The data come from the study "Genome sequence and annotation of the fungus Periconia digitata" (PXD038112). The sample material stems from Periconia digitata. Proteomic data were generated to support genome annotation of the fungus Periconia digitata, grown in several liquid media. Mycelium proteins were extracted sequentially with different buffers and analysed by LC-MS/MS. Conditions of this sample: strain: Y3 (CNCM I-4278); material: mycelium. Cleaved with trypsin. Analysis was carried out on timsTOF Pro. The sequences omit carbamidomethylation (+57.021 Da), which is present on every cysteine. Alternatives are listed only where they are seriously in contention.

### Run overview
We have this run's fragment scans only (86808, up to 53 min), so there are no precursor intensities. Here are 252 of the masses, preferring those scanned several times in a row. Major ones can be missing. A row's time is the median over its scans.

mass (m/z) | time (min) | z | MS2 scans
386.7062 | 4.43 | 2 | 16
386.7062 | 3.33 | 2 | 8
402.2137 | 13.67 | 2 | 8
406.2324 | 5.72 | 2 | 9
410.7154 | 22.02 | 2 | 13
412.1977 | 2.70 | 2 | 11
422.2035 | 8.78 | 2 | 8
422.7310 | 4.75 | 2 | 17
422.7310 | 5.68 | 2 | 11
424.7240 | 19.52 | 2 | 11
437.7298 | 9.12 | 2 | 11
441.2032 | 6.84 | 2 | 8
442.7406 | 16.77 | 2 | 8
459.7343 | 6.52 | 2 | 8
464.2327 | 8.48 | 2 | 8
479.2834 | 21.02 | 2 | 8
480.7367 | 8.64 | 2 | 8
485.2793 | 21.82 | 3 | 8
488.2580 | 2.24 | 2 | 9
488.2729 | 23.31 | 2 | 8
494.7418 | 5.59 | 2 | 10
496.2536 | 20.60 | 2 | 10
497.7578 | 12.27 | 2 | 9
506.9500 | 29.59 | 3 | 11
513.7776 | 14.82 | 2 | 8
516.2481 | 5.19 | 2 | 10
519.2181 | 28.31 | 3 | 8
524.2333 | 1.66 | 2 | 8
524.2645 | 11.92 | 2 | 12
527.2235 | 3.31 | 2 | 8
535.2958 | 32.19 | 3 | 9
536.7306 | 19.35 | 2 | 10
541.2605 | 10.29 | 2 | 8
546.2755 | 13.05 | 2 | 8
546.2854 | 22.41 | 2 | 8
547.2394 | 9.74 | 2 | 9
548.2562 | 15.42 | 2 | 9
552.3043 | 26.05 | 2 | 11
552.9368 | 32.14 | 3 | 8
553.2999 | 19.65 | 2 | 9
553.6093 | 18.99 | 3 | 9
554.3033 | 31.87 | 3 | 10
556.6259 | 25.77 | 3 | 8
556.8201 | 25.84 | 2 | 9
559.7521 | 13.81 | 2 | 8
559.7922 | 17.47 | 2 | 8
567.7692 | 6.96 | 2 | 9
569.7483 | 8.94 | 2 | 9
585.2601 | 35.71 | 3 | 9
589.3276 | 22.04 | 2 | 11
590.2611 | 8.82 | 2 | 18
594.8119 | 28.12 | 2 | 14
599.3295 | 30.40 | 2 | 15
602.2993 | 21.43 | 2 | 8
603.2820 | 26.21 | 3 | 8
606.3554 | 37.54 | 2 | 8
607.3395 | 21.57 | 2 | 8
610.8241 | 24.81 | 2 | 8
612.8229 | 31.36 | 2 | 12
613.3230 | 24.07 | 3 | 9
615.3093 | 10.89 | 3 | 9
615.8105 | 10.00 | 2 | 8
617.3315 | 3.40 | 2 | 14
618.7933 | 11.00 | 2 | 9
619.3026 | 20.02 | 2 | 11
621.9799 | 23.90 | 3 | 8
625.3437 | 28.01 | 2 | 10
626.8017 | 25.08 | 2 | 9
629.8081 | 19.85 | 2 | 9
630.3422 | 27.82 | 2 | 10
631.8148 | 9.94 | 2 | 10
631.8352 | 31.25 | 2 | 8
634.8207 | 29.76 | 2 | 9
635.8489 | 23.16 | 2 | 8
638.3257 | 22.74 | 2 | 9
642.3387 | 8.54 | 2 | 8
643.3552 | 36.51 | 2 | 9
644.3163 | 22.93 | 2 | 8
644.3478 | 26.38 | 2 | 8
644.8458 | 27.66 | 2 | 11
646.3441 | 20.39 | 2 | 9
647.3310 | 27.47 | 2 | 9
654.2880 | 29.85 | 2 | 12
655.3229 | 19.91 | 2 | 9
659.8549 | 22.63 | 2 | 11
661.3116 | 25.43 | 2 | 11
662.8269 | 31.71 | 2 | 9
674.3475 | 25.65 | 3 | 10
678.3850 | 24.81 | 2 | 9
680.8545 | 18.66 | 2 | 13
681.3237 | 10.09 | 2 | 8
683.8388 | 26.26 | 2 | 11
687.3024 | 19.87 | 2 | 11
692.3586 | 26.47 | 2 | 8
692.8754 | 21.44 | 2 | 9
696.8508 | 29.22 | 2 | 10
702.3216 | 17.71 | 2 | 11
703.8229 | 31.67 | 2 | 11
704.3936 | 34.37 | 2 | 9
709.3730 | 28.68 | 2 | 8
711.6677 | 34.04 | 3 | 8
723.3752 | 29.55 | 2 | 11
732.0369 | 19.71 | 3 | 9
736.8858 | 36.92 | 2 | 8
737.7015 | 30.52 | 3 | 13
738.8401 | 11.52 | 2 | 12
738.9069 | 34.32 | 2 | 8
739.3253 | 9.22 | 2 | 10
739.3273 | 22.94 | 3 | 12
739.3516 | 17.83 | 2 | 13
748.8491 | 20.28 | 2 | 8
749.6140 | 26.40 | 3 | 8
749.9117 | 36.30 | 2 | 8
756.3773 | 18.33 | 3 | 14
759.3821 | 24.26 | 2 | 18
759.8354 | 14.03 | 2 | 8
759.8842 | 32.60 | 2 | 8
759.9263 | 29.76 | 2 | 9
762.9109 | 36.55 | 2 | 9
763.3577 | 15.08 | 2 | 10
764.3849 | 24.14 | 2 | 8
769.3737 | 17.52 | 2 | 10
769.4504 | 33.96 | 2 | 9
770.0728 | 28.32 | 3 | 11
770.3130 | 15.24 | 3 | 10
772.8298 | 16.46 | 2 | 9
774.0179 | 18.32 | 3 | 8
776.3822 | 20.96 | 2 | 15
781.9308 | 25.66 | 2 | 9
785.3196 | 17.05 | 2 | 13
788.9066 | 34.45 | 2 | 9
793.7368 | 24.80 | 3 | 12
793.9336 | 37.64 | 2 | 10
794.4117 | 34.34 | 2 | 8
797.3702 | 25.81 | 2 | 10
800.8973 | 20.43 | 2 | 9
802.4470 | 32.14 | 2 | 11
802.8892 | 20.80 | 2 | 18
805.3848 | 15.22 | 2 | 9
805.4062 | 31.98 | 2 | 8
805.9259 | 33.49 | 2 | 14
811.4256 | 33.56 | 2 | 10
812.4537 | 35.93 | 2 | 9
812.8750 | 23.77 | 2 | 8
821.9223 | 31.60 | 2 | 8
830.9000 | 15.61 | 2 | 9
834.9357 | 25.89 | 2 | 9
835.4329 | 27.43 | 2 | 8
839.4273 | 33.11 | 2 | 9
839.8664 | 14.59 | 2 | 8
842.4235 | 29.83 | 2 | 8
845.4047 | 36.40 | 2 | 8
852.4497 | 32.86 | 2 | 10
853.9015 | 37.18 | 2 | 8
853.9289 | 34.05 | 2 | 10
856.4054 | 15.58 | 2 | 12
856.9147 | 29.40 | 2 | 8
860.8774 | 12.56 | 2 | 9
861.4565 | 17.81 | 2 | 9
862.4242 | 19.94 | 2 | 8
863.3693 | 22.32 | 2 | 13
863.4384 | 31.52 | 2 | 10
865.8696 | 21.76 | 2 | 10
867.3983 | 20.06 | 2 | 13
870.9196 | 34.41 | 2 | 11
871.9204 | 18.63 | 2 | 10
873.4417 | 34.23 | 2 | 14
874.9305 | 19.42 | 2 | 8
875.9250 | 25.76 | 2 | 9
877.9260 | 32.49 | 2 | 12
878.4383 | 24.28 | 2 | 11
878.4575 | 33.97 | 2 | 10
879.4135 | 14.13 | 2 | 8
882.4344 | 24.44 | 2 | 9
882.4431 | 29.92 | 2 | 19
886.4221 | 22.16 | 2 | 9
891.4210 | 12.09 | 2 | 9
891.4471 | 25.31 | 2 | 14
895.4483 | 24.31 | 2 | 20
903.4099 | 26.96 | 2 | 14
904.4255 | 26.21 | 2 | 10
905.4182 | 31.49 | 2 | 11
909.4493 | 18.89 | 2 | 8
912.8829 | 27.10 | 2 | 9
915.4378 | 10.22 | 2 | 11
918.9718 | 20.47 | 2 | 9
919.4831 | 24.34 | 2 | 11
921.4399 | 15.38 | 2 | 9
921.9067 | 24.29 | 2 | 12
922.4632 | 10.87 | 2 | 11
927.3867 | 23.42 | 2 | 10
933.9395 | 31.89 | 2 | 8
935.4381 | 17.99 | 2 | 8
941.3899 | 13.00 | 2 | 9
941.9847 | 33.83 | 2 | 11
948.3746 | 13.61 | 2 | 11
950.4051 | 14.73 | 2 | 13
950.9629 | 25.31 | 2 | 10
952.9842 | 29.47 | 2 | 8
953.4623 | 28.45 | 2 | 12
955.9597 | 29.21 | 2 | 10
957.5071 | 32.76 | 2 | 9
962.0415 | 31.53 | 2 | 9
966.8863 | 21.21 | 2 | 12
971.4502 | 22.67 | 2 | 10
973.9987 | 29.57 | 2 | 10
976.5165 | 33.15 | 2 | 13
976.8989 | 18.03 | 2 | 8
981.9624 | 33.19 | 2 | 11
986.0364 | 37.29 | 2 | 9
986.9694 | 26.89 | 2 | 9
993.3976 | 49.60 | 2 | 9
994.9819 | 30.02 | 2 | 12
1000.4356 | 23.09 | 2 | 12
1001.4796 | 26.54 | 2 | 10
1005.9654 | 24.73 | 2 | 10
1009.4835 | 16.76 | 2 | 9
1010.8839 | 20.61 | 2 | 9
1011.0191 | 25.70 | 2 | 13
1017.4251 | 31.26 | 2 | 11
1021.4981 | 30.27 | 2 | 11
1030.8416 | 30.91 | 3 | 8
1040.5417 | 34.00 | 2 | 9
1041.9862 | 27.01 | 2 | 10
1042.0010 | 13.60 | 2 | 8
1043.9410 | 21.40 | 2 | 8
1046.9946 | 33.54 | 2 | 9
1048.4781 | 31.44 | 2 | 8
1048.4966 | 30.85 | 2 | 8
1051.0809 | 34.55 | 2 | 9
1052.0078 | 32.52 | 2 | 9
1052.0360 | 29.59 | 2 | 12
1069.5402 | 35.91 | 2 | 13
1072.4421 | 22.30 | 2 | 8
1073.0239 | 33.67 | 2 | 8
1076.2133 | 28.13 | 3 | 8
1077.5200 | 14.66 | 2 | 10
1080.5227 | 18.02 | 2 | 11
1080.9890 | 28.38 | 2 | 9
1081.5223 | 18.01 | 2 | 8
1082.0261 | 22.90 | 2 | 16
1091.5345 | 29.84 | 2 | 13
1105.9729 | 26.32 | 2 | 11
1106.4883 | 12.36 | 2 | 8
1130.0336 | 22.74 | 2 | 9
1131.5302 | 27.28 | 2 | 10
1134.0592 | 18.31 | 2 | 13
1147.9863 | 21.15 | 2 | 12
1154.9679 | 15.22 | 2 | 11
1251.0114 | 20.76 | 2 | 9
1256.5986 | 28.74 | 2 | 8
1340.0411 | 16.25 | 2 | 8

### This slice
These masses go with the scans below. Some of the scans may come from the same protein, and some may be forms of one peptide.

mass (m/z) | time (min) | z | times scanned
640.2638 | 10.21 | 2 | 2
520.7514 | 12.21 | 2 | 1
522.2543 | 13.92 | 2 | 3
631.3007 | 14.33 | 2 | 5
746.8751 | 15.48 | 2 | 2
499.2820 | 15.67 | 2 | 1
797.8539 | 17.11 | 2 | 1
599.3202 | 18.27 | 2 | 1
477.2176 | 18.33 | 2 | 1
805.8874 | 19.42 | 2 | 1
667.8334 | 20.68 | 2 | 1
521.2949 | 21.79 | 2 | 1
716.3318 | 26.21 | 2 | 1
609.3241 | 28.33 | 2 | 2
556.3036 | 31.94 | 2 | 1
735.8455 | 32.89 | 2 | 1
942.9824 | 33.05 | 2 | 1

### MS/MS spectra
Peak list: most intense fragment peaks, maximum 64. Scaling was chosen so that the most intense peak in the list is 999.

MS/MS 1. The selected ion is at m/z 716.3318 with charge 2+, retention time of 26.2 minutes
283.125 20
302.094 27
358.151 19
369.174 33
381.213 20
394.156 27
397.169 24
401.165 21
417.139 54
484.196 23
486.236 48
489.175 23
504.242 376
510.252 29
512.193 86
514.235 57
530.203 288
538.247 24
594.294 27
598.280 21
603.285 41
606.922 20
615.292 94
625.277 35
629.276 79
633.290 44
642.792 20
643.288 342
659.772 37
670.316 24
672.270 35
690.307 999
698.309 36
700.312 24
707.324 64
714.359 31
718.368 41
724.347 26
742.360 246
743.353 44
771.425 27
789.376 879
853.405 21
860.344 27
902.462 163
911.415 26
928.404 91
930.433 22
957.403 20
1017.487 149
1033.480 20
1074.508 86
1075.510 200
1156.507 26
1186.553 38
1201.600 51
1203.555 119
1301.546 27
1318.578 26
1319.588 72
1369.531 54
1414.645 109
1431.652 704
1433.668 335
Annotation: 504.242 [y4]; 633.290 [y5 +E]; 690.307 [y6 +G]; 789.376 [y7 +V]; 902.462 [y8 +I]; 1017.487 [y9 +D]; 1074.508 [y10 +G]; 1203.555 [y11 +E]; 1318.578 [y12 +D]; 530.203 [b5]; 643.288 [b6 +I]; 742.360 [b7 +V]; 928.404 [b9 +GE]; 1156.507 [b11 +PM]; 486.236 [y4-H2O]; 1301.546 [y12-NH3]; 397.169 [b4-H2O]; 512.193 [b5-H2O]; 625.277 [b6-H2O]; 724.347 [b7-H2O]; 615.292 [a6]; 714.359 [a7]; 707.324 [precursor-H2O++]; 1431.652 [precursor]; 302.094 [DEG internal]
Call: LDEGDIVGEPMEK
Chance of being right: 99%

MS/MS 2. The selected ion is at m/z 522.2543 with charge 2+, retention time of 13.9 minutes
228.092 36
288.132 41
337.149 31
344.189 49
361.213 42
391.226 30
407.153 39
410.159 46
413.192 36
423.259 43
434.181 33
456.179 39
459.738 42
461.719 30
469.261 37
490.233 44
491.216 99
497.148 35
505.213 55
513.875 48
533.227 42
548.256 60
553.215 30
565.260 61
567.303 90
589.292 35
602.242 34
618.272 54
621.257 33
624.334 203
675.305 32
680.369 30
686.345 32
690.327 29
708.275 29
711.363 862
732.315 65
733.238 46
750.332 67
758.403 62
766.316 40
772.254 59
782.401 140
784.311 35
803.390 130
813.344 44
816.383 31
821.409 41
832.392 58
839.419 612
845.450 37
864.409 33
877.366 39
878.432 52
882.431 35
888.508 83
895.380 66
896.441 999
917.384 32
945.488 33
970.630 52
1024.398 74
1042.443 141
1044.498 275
Annotation: 423.259 [y3 +YIK]; 567.303 [y5 +GS]; 624.334 [y6 +G]; 711.363 [y7 +S]; 782.401 [y8 +A]; 839.419 [y9 +G]; 896.441 [y10 +G]; 621.257 [b8]; 784.311 [b9 +Y]; 821.409 [y9-H2O]; 878.432 [y10-H2O]; 766.316 [b9-H2O]
Call: FGGASGGSYIK
Chance of being right: 99%

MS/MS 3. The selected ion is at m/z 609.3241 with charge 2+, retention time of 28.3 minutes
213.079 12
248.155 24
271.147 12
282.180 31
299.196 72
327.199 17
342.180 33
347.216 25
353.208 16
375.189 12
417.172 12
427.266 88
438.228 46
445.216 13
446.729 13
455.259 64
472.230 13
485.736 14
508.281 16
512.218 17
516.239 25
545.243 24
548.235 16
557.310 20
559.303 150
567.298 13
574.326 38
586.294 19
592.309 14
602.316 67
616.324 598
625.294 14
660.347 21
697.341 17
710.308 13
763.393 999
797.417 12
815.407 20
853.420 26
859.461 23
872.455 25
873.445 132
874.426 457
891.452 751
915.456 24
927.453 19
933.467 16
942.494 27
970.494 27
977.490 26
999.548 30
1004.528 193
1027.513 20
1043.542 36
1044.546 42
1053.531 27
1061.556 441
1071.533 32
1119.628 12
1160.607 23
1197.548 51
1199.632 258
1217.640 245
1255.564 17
Annotation: 248.155 [y2 +TK]; 559.303 [y5 +PDV]; 616.324 [y6 +G]; 763.393 [y7 +F]; 891.452 [y8 +Q]; 1004.528 [y9 +L]; 1061.556 [y10 +G]; 1160.607 [y11 +V]; 327.199 [b4]; 455.259 [b5 +Q]; 602.316 [b6 +F]; 970.494 [b10]; 1071.533 [b11 +T]; 873.445 [y8-H2O]; 874.426 [y8-NH3]; 1043.542 [y10-H2O]; 1044.546 [y10-NH3]; 438.228 [b5-NH3]; 853.420 [b9-H2O]; 1053.531 [b11-H2O]; 427.266 [a5]; 574.326 [a6]; 942.494 [a10]; 1217.640 [precursor]; 417.172 [FGPD internal]
Call: GVGLQFGPDVTK
Chance of being right: 99%

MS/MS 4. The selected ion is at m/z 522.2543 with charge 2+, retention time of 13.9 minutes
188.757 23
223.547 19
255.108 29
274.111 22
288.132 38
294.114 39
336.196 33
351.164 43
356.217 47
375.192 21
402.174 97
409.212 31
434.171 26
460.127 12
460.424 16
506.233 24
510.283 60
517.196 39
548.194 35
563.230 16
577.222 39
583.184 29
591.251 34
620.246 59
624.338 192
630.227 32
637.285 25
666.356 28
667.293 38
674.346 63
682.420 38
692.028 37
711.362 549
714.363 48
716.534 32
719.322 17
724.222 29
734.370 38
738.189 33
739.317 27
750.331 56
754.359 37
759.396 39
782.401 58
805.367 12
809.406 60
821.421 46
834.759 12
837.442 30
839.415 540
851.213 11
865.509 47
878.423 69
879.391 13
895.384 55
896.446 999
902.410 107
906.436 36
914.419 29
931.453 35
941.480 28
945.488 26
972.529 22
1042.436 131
The same precursor as scan 2 and at about the same time. Shared peaks include scan 2's y6, y7, y8, y9 and y10.
Annotation: 510.283 [y4]; 624.338 [y6 +GG]; 711.362 [y7 +S]; 782.401 [y8 +A]; 839.415 [y9 +G]; 896.446 [y10 +G]; 821.421 [y9-H2O]; 878.423 [y10-H2O]; 402.174 [b5-H2O]; 879.391 [b10-H2O]
Call: FGGASGGSYIK
Chance of being right: 90%
Next best: FGGASAFTGTK - 5%
The evidence is split between these peptides.

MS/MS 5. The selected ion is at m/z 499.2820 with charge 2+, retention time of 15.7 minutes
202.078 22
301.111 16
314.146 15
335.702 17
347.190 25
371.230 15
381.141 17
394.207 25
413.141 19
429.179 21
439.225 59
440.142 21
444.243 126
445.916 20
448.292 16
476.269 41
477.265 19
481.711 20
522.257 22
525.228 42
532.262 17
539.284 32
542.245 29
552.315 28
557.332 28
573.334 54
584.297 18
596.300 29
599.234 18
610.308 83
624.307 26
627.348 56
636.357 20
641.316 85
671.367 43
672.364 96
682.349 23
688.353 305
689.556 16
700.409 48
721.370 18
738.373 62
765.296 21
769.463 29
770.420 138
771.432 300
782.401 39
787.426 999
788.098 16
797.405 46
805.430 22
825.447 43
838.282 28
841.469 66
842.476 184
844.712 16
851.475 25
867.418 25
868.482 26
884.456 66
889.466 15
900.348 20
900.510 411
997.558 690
Annotation: 573.334 [y5]; 688.353 [y6 +D]; 787.426 [y7 +V]; 900.510 [y8 +L]; 539.284 [b5]; 610.308 [b6 +A]; 738.373 [b7 +Q]; 851.475 [b8 +I]; 371.230 [y3-NH3]; 522.257 [b5-NH3]; 997.558 [precursor]; 301.111 [DNA internal]; 314.146 [NAQ internal]
Call: PLVDNAQIK
Chance of being right: 99%

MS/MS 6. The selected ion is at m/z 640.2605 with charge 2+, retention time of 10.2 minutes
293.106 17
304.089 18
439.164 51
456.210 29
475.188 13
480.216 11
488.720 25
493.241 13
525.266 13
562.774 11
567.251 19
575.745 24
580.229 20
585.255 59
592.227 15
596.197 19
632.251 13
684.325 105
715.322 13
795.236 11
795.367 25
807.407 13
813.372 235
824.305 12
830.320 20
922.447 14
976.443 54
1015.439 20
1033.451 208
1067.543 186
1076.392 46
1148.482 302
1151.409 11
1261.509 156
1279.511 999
Annotation: 456.210 [y4]; 585.255 [y5 +E]; 684.325 [y6 +V]; 813.372 [y7 +E]; 976.443 [y8 +Y]; 488.720 [y8++]; 1033.451 [y9 +G]; 1148.482 [y10 +D]; 304.089 [b3 +MDG]; 596.197 [b5 +YE]; 824.305 [b7 +VE]; 1076.392 [b9 +HD]; 567.251 [y5-H2O]; 795.367 [y7-H2O]; 1015.439 [y9-H2O]; 1279.511 [precursor]
Call: MDGYEVEHDGK
Chance of being right: 99%

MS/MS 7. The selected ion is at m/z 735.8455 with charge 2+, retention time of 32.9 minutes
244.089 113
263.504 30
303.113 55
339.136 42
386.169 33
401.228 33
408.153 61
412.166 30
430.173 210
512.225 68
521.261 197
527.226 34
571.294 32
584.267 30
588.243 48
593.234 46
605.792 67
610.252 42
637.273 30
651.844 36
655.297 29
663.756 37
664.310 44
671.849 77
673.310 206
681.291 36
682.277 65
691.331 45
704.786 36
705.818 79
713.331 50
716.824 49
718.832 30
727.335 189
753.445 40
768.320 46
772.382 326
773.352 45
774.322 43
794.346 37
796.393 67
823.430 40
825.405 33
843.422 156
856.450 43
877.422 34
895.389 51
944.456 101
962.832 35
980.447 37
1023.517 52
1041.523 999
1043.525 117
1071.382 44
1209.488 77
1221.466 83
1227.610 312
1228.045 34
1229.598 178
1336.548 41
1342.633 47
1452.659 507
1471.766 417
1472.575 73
Annotation: 673.310 [y5]; 772.382 [y6 +V]; 843.422 [y7 +A]; 944.456 [y8 +T]; 1041.523 [y9 +P]; 521.261 [y9++]; 1227.610 [y10 +W]; 1342.633 [y11 +D]; 244.089 [b2 +QD]; 430.173 [b3 +W]; 527.226 [b4 +P]; 655.297 [y5-H2O]; 825.405 [y7-H2O]; 1023.517 [y9-H2O]; 605.792 [y10-NH3++]; 412.166 [b3-H2O]; 610.252 [b5-H2O]; 681.291 [b6-H2O]; 682.277 [b6-NH3]; 895.389 [b8-H2O]; 727.335 [precursor-NH3++]
Call: QDWPTAVDFYTK
Chance of being right: 99%

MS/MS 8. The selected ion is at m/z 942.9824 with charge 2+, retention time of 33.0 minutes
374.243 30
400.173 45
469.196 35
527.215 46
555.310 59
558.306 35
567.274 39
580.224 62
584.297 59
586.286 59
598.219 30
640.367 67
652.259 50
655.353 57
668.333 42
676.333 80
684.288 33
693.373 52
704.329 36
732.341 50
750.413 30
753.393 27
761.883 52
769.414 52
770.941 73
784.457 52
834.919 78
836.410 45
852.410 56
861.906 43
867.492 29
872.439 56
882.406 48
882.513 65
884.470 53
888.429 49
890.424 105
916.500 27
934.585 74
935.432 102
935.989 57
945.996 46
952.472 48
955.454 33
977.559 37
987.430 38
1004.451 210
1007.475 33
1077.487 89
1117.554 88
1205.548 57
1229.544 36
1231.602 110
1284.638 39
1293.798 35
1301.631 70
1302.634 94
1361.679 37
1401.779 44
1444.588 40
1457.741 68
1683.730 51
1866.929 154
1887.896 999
Annotation: 374.243 [y3 +LNK]; 732.341 [y6 +QDD]; 890.424 [y8 +GT]; 1004.451 [y9 +N]; 1117.554 [y10 +L]; 1457.741 [y14]; 584.297 [b6]; 655.353 [b7 +A]; 586.286 [y5-H2O]; 987.430 [y9-NH3]; 1284.638 [y12-NH3]; 834.919 [y16-NH3++]; 567.274 [b6-NH3]; 750.413 [b8-H2O]; 977.559 [b10-H2O]
Call: QADIGVALLNGTQDDLNK
Chance of being right: 90%

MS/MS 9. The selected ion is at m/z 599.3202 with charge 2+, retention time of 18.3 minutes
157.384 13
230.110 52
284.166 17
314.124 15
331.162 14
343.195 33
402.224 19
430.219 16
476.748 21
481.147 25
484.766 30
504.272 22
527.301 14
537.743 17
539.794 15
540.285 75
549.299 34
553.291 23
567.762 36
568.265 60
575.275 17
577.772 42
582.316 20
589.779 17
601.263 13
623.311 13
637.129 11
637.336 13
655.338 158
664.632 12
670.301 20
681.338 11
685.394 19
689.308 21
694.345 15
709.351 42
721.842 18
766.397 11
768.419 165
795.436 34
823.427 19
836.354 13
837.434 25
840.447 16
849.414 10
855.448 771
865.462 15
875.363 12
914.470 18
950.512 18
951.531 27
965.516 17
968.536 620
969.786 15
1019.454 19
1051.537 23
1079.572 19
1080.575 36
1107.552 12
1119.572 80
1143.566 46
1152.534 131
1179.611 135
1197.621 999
Annotation: 284.166 [y2 +HK]; 655.338 [y5 +EEL]; 768.419 [y6 +L]; 855.448 [y7 +S]; 968.536 [y8 +I]; 484.766 [y8++]; 230.110 [b2 +TQ]; 343.195 [b3 +I]; 430.219 [b4 +S]; 914.470 [b8]; 1051.537 [b9 +H]; 637.336 [y5-H2O]; 837.434 [y7-H2O]; 950.512 [y8-H2O]; 1079.572 [y9-NH3]; 539.794 [y9-H2O++]; 540.285 [y9-NH3++]
Call: TQISLEELHK
Chance of being right: 99%

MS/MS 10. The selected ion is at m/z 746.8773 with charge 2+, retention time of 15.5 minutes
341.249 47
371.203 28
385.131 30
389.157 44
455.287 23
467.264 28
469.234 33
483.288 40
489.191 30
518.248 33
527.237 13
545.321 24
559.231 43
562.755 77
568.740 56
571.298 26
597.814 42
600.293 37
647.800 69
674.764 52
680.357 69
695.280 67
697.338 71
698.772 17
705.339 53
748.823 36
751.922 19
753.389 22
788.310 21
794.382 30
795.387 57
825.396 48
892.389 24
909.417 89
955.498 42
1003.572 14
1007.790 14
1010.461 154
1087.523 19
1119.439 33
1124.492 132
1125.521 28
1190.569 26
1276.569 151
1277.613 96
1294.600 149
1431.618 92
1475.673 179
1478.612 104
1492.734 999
Annotation: 794.382 [y8]; 909.417 [y9 +D]; 1010.461 [y10 +T]; 1124.492 [y11 +N]; 562.755 [y11++]; 1294.600 [y13 +GI]; 647.800 [y13++]; 697.338 [y14++ +V]; 483.288 [b5]; 1087.523 [b11]; 518.248 [y5-NH3]; 705.339 [y7-H2O]; 892.389 [y9-NH3]; 1276.569 [y13-H2O]; 753.389 [b8-NH3]; 1492.734 [precursor]
Call: VVGINTDASTETSAK
Chance of being right: 99%

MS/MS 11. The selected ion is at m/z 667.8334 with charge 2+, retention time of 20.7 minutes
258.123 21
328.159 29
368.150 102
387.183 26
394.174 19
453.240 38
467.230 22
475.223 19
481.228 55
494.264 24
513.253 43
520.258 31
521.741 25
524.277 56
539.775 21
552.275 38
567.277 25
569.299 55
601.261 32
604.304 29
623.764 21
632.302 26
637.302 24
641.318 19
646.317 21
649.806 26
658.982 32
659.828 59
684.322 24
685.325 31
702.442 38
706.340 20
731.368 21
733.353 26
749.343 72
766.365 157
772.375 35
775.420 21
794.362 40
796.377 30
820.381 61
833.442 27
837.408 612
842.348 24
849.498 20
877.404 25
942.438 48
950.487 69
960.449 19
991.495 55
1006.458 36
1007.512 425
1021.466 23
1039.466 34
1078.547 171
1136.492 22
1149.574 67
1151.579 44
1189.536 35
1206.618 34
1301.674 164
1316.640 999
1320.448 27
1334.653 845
Annotation: 766.365 [y6]; 837.408 [y7 +A]; 950.487 [y8 +L]; 1007.512 [y9 +G]; 1078.547 [y10 +A]; 539.775 [y10++]; 1149.574 [y11 +A]; 1206.618 [y12 +G]; 328.159 [b4]; 569.299 [b7 +GLA]; 684.322 [b8 +D]; 749.343 [y6-NH3]; 820.381 [y7-NH3]; 467.230 [y8-NH3++]; 368.150 [b5-NH3]; 481.228 [b6-NH3]; 552.275 [b7-NH3]; 794.362 [b9-H2O]; 942.438 [b10-NH3]; 1334.653 [precursor]
Call: QGAAGLADQFTQK
Chance of being right: 99%

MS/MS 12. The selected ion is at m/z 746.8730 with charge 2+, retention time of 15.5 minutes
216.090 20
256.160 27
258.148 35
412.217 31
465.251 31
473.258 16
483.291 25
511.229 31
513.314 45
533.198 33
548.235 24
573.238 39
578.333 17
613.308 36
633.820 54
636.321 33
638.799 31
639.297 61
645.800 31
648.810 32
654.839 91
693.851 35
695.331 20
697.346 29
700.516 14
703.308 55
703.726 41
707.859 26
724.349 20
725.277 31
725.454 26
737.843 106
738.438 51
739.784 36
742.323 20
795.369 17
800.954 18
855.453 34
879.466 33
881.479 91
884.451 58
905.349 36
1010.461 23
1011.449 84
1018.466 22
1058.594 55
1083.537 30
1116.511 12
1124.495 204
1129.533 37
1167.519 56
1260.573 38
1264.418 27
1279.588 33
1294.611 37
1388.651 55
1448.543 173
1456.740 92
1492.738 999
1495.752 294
The same precursor as scan 10 and at about the same time. The peaks in common include scan 10's b5, y10, y11, y13 and y14++.
Annotation: 636.321 [y6]; 1010.461 [y10]; 1124.495 [y11 +N]; 1294.611 [y13 +GI]; 697.346 [y14++ +V]; 483.291 [b5]; 638.799 [y13-H2O++]; 639.297 [y13-NH3++]; 1492.738 [precursor]
Call: VVGINTDASTETSAK
Chance of being right: 90%

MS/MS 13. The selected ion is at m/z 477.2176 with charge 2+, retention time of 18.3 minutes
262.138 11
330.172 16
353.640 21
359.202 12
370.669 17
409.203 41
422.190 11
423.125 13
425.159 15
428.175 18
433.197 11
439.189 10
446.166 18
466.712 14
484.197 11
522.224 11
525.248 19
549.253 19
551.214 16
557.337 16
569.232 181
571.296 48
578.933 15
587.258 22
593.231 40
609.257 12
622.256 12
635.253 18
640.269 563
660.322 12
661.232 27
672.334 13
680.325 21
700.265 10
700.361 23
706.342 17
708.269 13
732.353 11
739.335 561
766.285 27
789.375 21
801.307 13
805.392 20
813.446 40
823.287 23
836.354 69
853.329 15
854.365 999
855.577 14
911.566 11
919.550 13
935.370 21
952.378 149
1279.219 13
Annotation: 262.138 [y2 +DK]; 409.203 [y3 +F]; 569.232 [y4 +C]; 640.269 [y5 +A]; 739.335 [y6 +V]; 854.365 [y7 +D]; 622.256 [y5-H2O]; 836.354 [y7-H2O]; 423.125 [CFD internal]; 446.166 [DVAC internal]
Call: VDVACFDK
Chance of being right: 99%

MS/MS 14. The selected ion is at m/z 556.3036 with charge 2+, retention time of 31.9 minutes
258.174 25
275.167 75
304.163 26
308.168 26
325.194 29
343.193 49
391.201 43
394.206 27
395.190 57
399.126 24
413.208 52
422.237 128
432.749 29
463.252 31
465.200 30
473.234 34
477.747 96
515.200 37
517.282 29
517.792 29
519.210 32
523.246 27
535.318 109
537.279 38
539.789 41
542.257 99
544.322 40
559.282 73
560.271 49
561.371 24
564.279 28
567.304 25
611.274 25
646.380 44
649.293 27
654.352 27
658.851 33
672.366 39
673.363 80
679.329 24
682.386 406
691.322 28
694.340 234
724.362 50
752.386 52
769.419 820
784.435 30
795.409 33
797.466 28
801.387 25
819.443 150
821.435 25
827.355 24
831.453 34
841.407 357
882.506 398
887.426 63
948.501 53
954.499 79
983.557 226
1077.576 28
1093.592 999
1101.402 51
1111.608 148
Annotation: 275.167 [y2 +QK]; 422.237 [y3 +F]; 535.318 [y4 +L]; 682.386 [y5 +F]; 769.419 [y6 +S]; 882.506 [y7 +I]; 983.557 [y8 +T]; 343.193 [b3 +QTI]; 752.386 [y6-NH3]; 432.749 [y7-H2O++]; 413.208 [b4-NH3]; 559.282 [b5-H2O]; 560.271 [b5-NH3]; 672.366 [b6-H2O]; 673.363 [b6-NH3]; 819.443 [b7-H2O]; 1111.608 [precursor]
Call: QTISFLFQK
Chance of being right: 99%

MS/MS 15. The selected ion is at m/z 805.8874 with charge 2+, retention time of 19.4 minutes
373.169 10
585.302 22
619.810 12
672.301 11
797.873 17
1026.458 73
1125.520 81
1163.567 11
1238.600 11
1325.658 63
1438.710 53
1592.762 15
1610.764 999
Annotation: none made
Call: not identified

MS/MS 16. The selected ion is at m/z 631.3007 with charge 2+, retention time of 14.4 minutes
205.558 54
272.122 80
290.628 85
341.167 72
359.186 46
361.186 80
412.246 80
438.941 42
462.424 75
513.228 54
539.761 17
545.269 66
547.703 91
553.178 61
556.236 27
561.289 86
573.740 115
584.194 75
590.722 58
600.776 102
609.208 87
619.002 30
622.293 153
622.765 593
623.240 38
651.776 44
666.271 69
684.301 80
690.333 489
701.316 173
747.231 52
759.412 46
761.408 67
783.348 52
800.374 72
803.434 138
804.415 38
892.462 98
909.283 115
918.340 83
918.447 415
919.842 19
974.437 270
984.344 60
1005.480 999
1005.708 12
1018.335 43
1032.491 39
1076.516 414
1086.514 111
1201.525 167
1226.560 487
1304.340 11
Annotation: 361.186 [y3 +GER]; 561.289 [y5 +VT]; 690.333 [y6 +E]; 803.434 [y7 +L]; 918.447 [y8 +D]; 1005.480 [y9 +S]; 1076.516 [y10 +A]; 701.316 [b7]; 800.374 [b8 +V]; 783.348 [b8-NH3]; 622.293 [precursor-H2O++]
Call: ANASDLEVTGER
Chance of being right: 99%

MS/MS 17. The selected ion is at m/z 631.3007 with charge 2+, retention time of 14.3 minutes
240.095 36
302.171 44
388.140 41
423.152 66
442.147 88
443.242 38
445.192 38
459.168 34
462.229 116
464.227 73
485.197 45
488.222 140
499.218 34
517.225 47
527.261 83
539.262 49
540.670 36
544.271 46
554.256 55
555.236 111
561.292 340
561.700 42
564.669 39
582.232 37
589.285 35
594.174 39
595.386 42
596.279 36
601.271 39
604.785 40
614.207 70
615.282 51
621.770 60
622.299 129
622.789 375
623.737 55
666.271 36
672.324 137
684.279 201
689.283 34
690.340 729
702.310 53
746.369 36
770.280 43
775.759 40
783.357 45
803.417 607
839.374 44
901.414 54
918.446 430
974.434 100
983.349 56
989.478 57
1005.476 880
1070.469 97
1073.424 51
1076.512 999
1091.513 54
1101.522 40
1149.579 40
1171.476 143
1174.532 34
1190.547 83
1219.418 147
Same precursor as scan 16 and at about the same time. Shared peaks include that scan's y5, y6, y7, y8, y9 and y10.
Annotation: 462.229 [y4]; 561.292 [y5 +V]; 690.340 [y6 +E]; 803.417 [y7 +L]; 918.446 [y8 +D]; 1005.476 [y9 +S]; 1076.512 [y10 +A]; 1190.547 [y11 +N]; 901.414 [b9]; 445.192 [y4-NH3]; 544.271 [y5-NH3]; 672.324 [y6-H2O]; 240.095 [b3-NH3]; 442.147 [b5-NH3]; 554.256 [b6-H2O]; 555.236 [b6-NH3]; 684.279 [b7-NH3]; 783.357 [b8-NH3]; 1070.469 [b11-NH3]; 622.299 [precursor-H2O++]; 622.789 [precursor-NH3++]; 388.140 [NASD internal]
Call: ANASDLEVTGER
Chance of being right: 99%

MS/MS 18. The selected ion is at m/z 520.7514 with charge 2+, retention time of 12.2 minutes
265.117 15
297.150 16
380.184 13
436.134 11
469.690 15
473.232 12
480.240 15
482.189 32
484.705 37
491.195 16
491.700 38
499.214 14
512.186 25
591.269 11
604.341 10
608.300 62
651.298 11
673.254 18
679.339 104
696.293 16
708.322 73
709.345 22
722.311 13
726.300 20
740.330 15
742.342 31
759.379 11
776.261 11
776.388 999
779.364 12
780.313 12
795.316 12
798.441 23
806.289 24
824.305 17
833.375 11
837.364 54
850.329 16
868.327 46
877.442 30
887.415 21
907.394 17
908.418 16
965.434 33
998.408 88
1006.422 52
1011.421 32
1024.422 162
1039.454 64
Annotation: 480.240 [y4]; 608.300 [y5 +Q]; 679.339 [y6 +A]; 776.388 [y7 +P]; 877.442 [y8 +T]; 265.117 [b2 +YT]; 591.269 [y5-NH3]; 380.184 [y7-NH3++]
Call: YTPAQGEFK
Chance of being right: 99%

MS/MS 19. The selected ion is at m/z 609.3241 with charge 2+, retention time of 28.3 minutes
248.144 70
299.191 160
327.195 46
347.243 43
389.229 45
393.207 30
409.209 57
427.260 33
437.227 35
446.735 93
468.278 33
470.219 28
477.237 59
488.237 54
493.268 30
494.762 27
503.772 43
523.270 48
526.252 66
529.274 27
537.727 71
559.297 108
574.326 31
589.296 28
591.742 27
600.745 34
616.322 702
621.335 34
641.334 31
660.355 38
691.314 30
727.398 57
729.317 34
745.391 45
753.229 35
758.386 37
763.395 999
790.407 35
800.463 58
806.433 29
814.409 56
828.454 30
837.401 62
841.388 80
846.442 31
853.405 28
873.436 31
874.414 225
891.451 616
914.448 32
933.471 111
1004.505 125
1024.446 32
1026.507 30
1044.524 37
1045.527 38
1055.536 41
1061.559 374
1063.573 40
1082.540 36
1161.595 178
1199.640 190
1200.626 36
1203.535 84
The same precursor as scan 3 and at about the same time. Shared peaks include that scan's y6, y7, y8 and y10.
Annotation: 616.322 [y6]; 763.395 [y7 +F]; 891.451 [y8 +Q]; 1061.559 [y10 +GL]; 745.391 [y7-H2O]; 873.436 [y8-H2O]; 874.414 [y8-NH3]; 437.227 [y8-H2O++]; 1044.524 [y10-NH3]; 641.334 [b7-H2O]; 853.405 [b9-H2O]; 1045.527 [y10-NH3 M+1]
Call: GVGLQFGPDVTK
Chance of being right: 90%

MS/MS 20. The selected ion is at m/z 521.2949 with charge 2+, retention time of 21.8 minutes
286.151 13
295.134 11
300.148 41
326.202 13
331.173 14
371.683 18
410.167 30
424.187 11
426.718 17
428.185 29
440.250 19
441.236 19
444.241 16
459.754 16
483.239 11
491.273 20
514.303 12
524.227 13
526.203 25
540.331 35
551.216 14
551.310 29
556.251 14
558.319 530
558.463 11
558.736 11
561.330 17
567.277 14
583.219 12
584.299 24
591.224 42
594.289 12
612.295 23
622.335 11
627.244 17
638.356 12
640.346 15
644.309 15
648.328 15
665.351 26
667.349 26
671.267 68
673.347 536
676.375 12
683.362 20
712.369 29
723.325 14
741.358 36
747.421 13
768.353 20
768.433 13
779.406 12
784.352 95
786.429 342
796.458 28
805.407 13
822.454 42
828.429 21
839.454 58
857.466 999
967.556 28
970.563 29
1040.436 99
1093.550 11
Annotation: 558.319 [y5]; 673.347 [y6 +D]; 786.429 [y7 +L]; 857.466 [y8 +A]; 444.241 [y4-NH3]; 839.454 [y8-H2O]
Call: AIALDPTNVK
Chance of being right: 99%

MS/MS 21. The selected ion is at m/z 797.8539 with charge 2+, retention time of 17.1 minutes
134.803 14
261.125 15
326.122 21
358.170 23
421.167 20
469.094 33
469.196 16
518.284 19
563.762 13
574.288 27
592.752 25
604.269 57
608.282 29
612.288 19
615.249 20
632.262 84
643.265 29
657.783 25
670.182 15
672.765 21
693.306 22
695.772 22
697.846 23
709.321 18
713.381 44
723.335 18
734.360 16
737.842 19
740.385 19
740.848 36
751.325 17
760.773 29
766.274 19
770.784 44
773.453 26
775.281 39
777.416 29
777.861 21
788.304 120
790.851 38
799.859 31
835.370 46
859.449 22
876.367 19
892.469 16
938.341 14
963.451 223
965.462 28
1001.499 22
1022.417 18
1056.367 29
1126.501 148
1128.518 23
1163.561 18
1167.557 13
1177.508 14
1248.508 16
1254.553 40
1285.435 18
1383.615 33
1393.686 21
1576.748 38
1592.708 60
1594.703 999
Annotation: 574.288 [y5]; 963.451 [y8 +PYE]; 1126.501 [y9 +Y]; 563.762 [y9++]; 1254.553 [y10 +Q]; 1383.615 [y11 +E]; 740.848 [y12++ +P]; 469.196 [b4]; 632.262 [b5 +Y]; 1177.508 [b10]; 615.249 [b5-NH3]; 604.269 [a5]; 1594.703 [precursor]; 421.167 [EQY internal]
Call: NPEQYPYEGVQDR
Chance of being right: 99%

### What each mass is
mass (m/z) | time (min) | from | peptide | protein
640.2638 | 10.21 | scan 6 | MDGYEVEHDGK | Serine/threonine-protein phosphatase (A0A9W4UF62)
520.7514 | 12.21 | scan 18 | YTPAQGEFK | Glycosyltransferase family 32 protein (A0A9W4U4U2)
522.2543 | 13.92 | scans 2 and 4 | FGGASGGSYIK | DNA-directed RNA polymerase III RPC4 (A0A9W4UTK6)
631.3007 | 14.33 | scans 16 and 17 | ANASDLEVTGER | DNA-directed RNA polymerase III RPC4 (A0A9W4UTK6)
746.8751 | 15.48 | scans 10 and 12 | VVGINTDASTETSAK | DNA-directed RNA polymerase III RPC4 (A0A9W4UTK6)
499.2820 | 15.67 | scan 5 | PLVDNAQIK | Uncharacterized protein (A0A9W4UAB1)
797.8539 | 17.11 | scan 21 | NPEQYPYEGVQDR | Stress response RCI peptide (A0A9W4UDW1)
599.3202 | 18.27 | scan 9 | TQISLEELHK | Glycosyltransferase family 32 protein (A0A9W4U4U2)
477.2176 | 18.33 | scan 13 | VDVACFDK | Uncharacterized protein (A0A9W4UAB1)
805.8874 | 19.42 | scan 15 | unlabelled | -
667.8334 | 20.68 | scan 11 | QGAAGLADQFTQK | Uncharacterized protein (A0A9W4UAB1)
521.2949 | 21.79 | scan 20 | AIALDPTNVK | Serine/threonine-protein phosphatase (A0A9W4UF62)
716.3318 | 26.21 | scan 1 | LDEGDIVGEPMEK | Uncharacterized protein (A0A9W4UAB1)
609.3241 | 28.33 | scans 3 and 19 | GVGLQFGPDVTK | Serine/threonine-protein phosphatase (A0A9W4UF62)
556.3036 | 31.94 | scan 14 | QTISFLFQK | Uncharacterized protein (A0A9W4UAB1)
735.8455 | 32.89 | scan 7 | QDWPTAVDFYTK | Serine/threonine-protein phosphatase (A0A9W4UF62)
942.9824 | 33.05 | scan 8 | QADIGVALLNGTQDDLNK | Uncharacterized protein (A0A9W4UAB1)

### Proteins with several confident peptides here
- Scans 1, 5, 8, 11, 13 and 14: 6 peptides of Uncharacterized protein (PDIGIT_LOCUS4294, A0A9W4UAB1). These scans cover residues 22-30, 143-151, 515-522, 580-592, 886-903 and 989-1001 of its 1317 residues.
- Scans 2, 4, 10, 12, 16 and 17: 3 peptides of DNA-directed RNA polymerase III RPC4 (PDIGIT_LOCUS14428, A0A9W4UTK6). These scans cover residues 234-244, 303-317 and 348-359 of its 620 residues.
- Scans 3, 6, 7, 19 and 20: 4 peptides of Serine/threonine-protein phosphatase (PDIGIT_LOCUS6934, A0A9W4UF62). These scans cover residues 22-33, 68-77, 381-392 and 411-421 of its 477 residues.
- Scans 9 and 18: 2 peptides of Glycosyltransferase family 32 protein (PDIGIT_LOCUS2917, A0A9W4U4U2). These scans cover residues 76-85 and 114-122 of its 379 residues.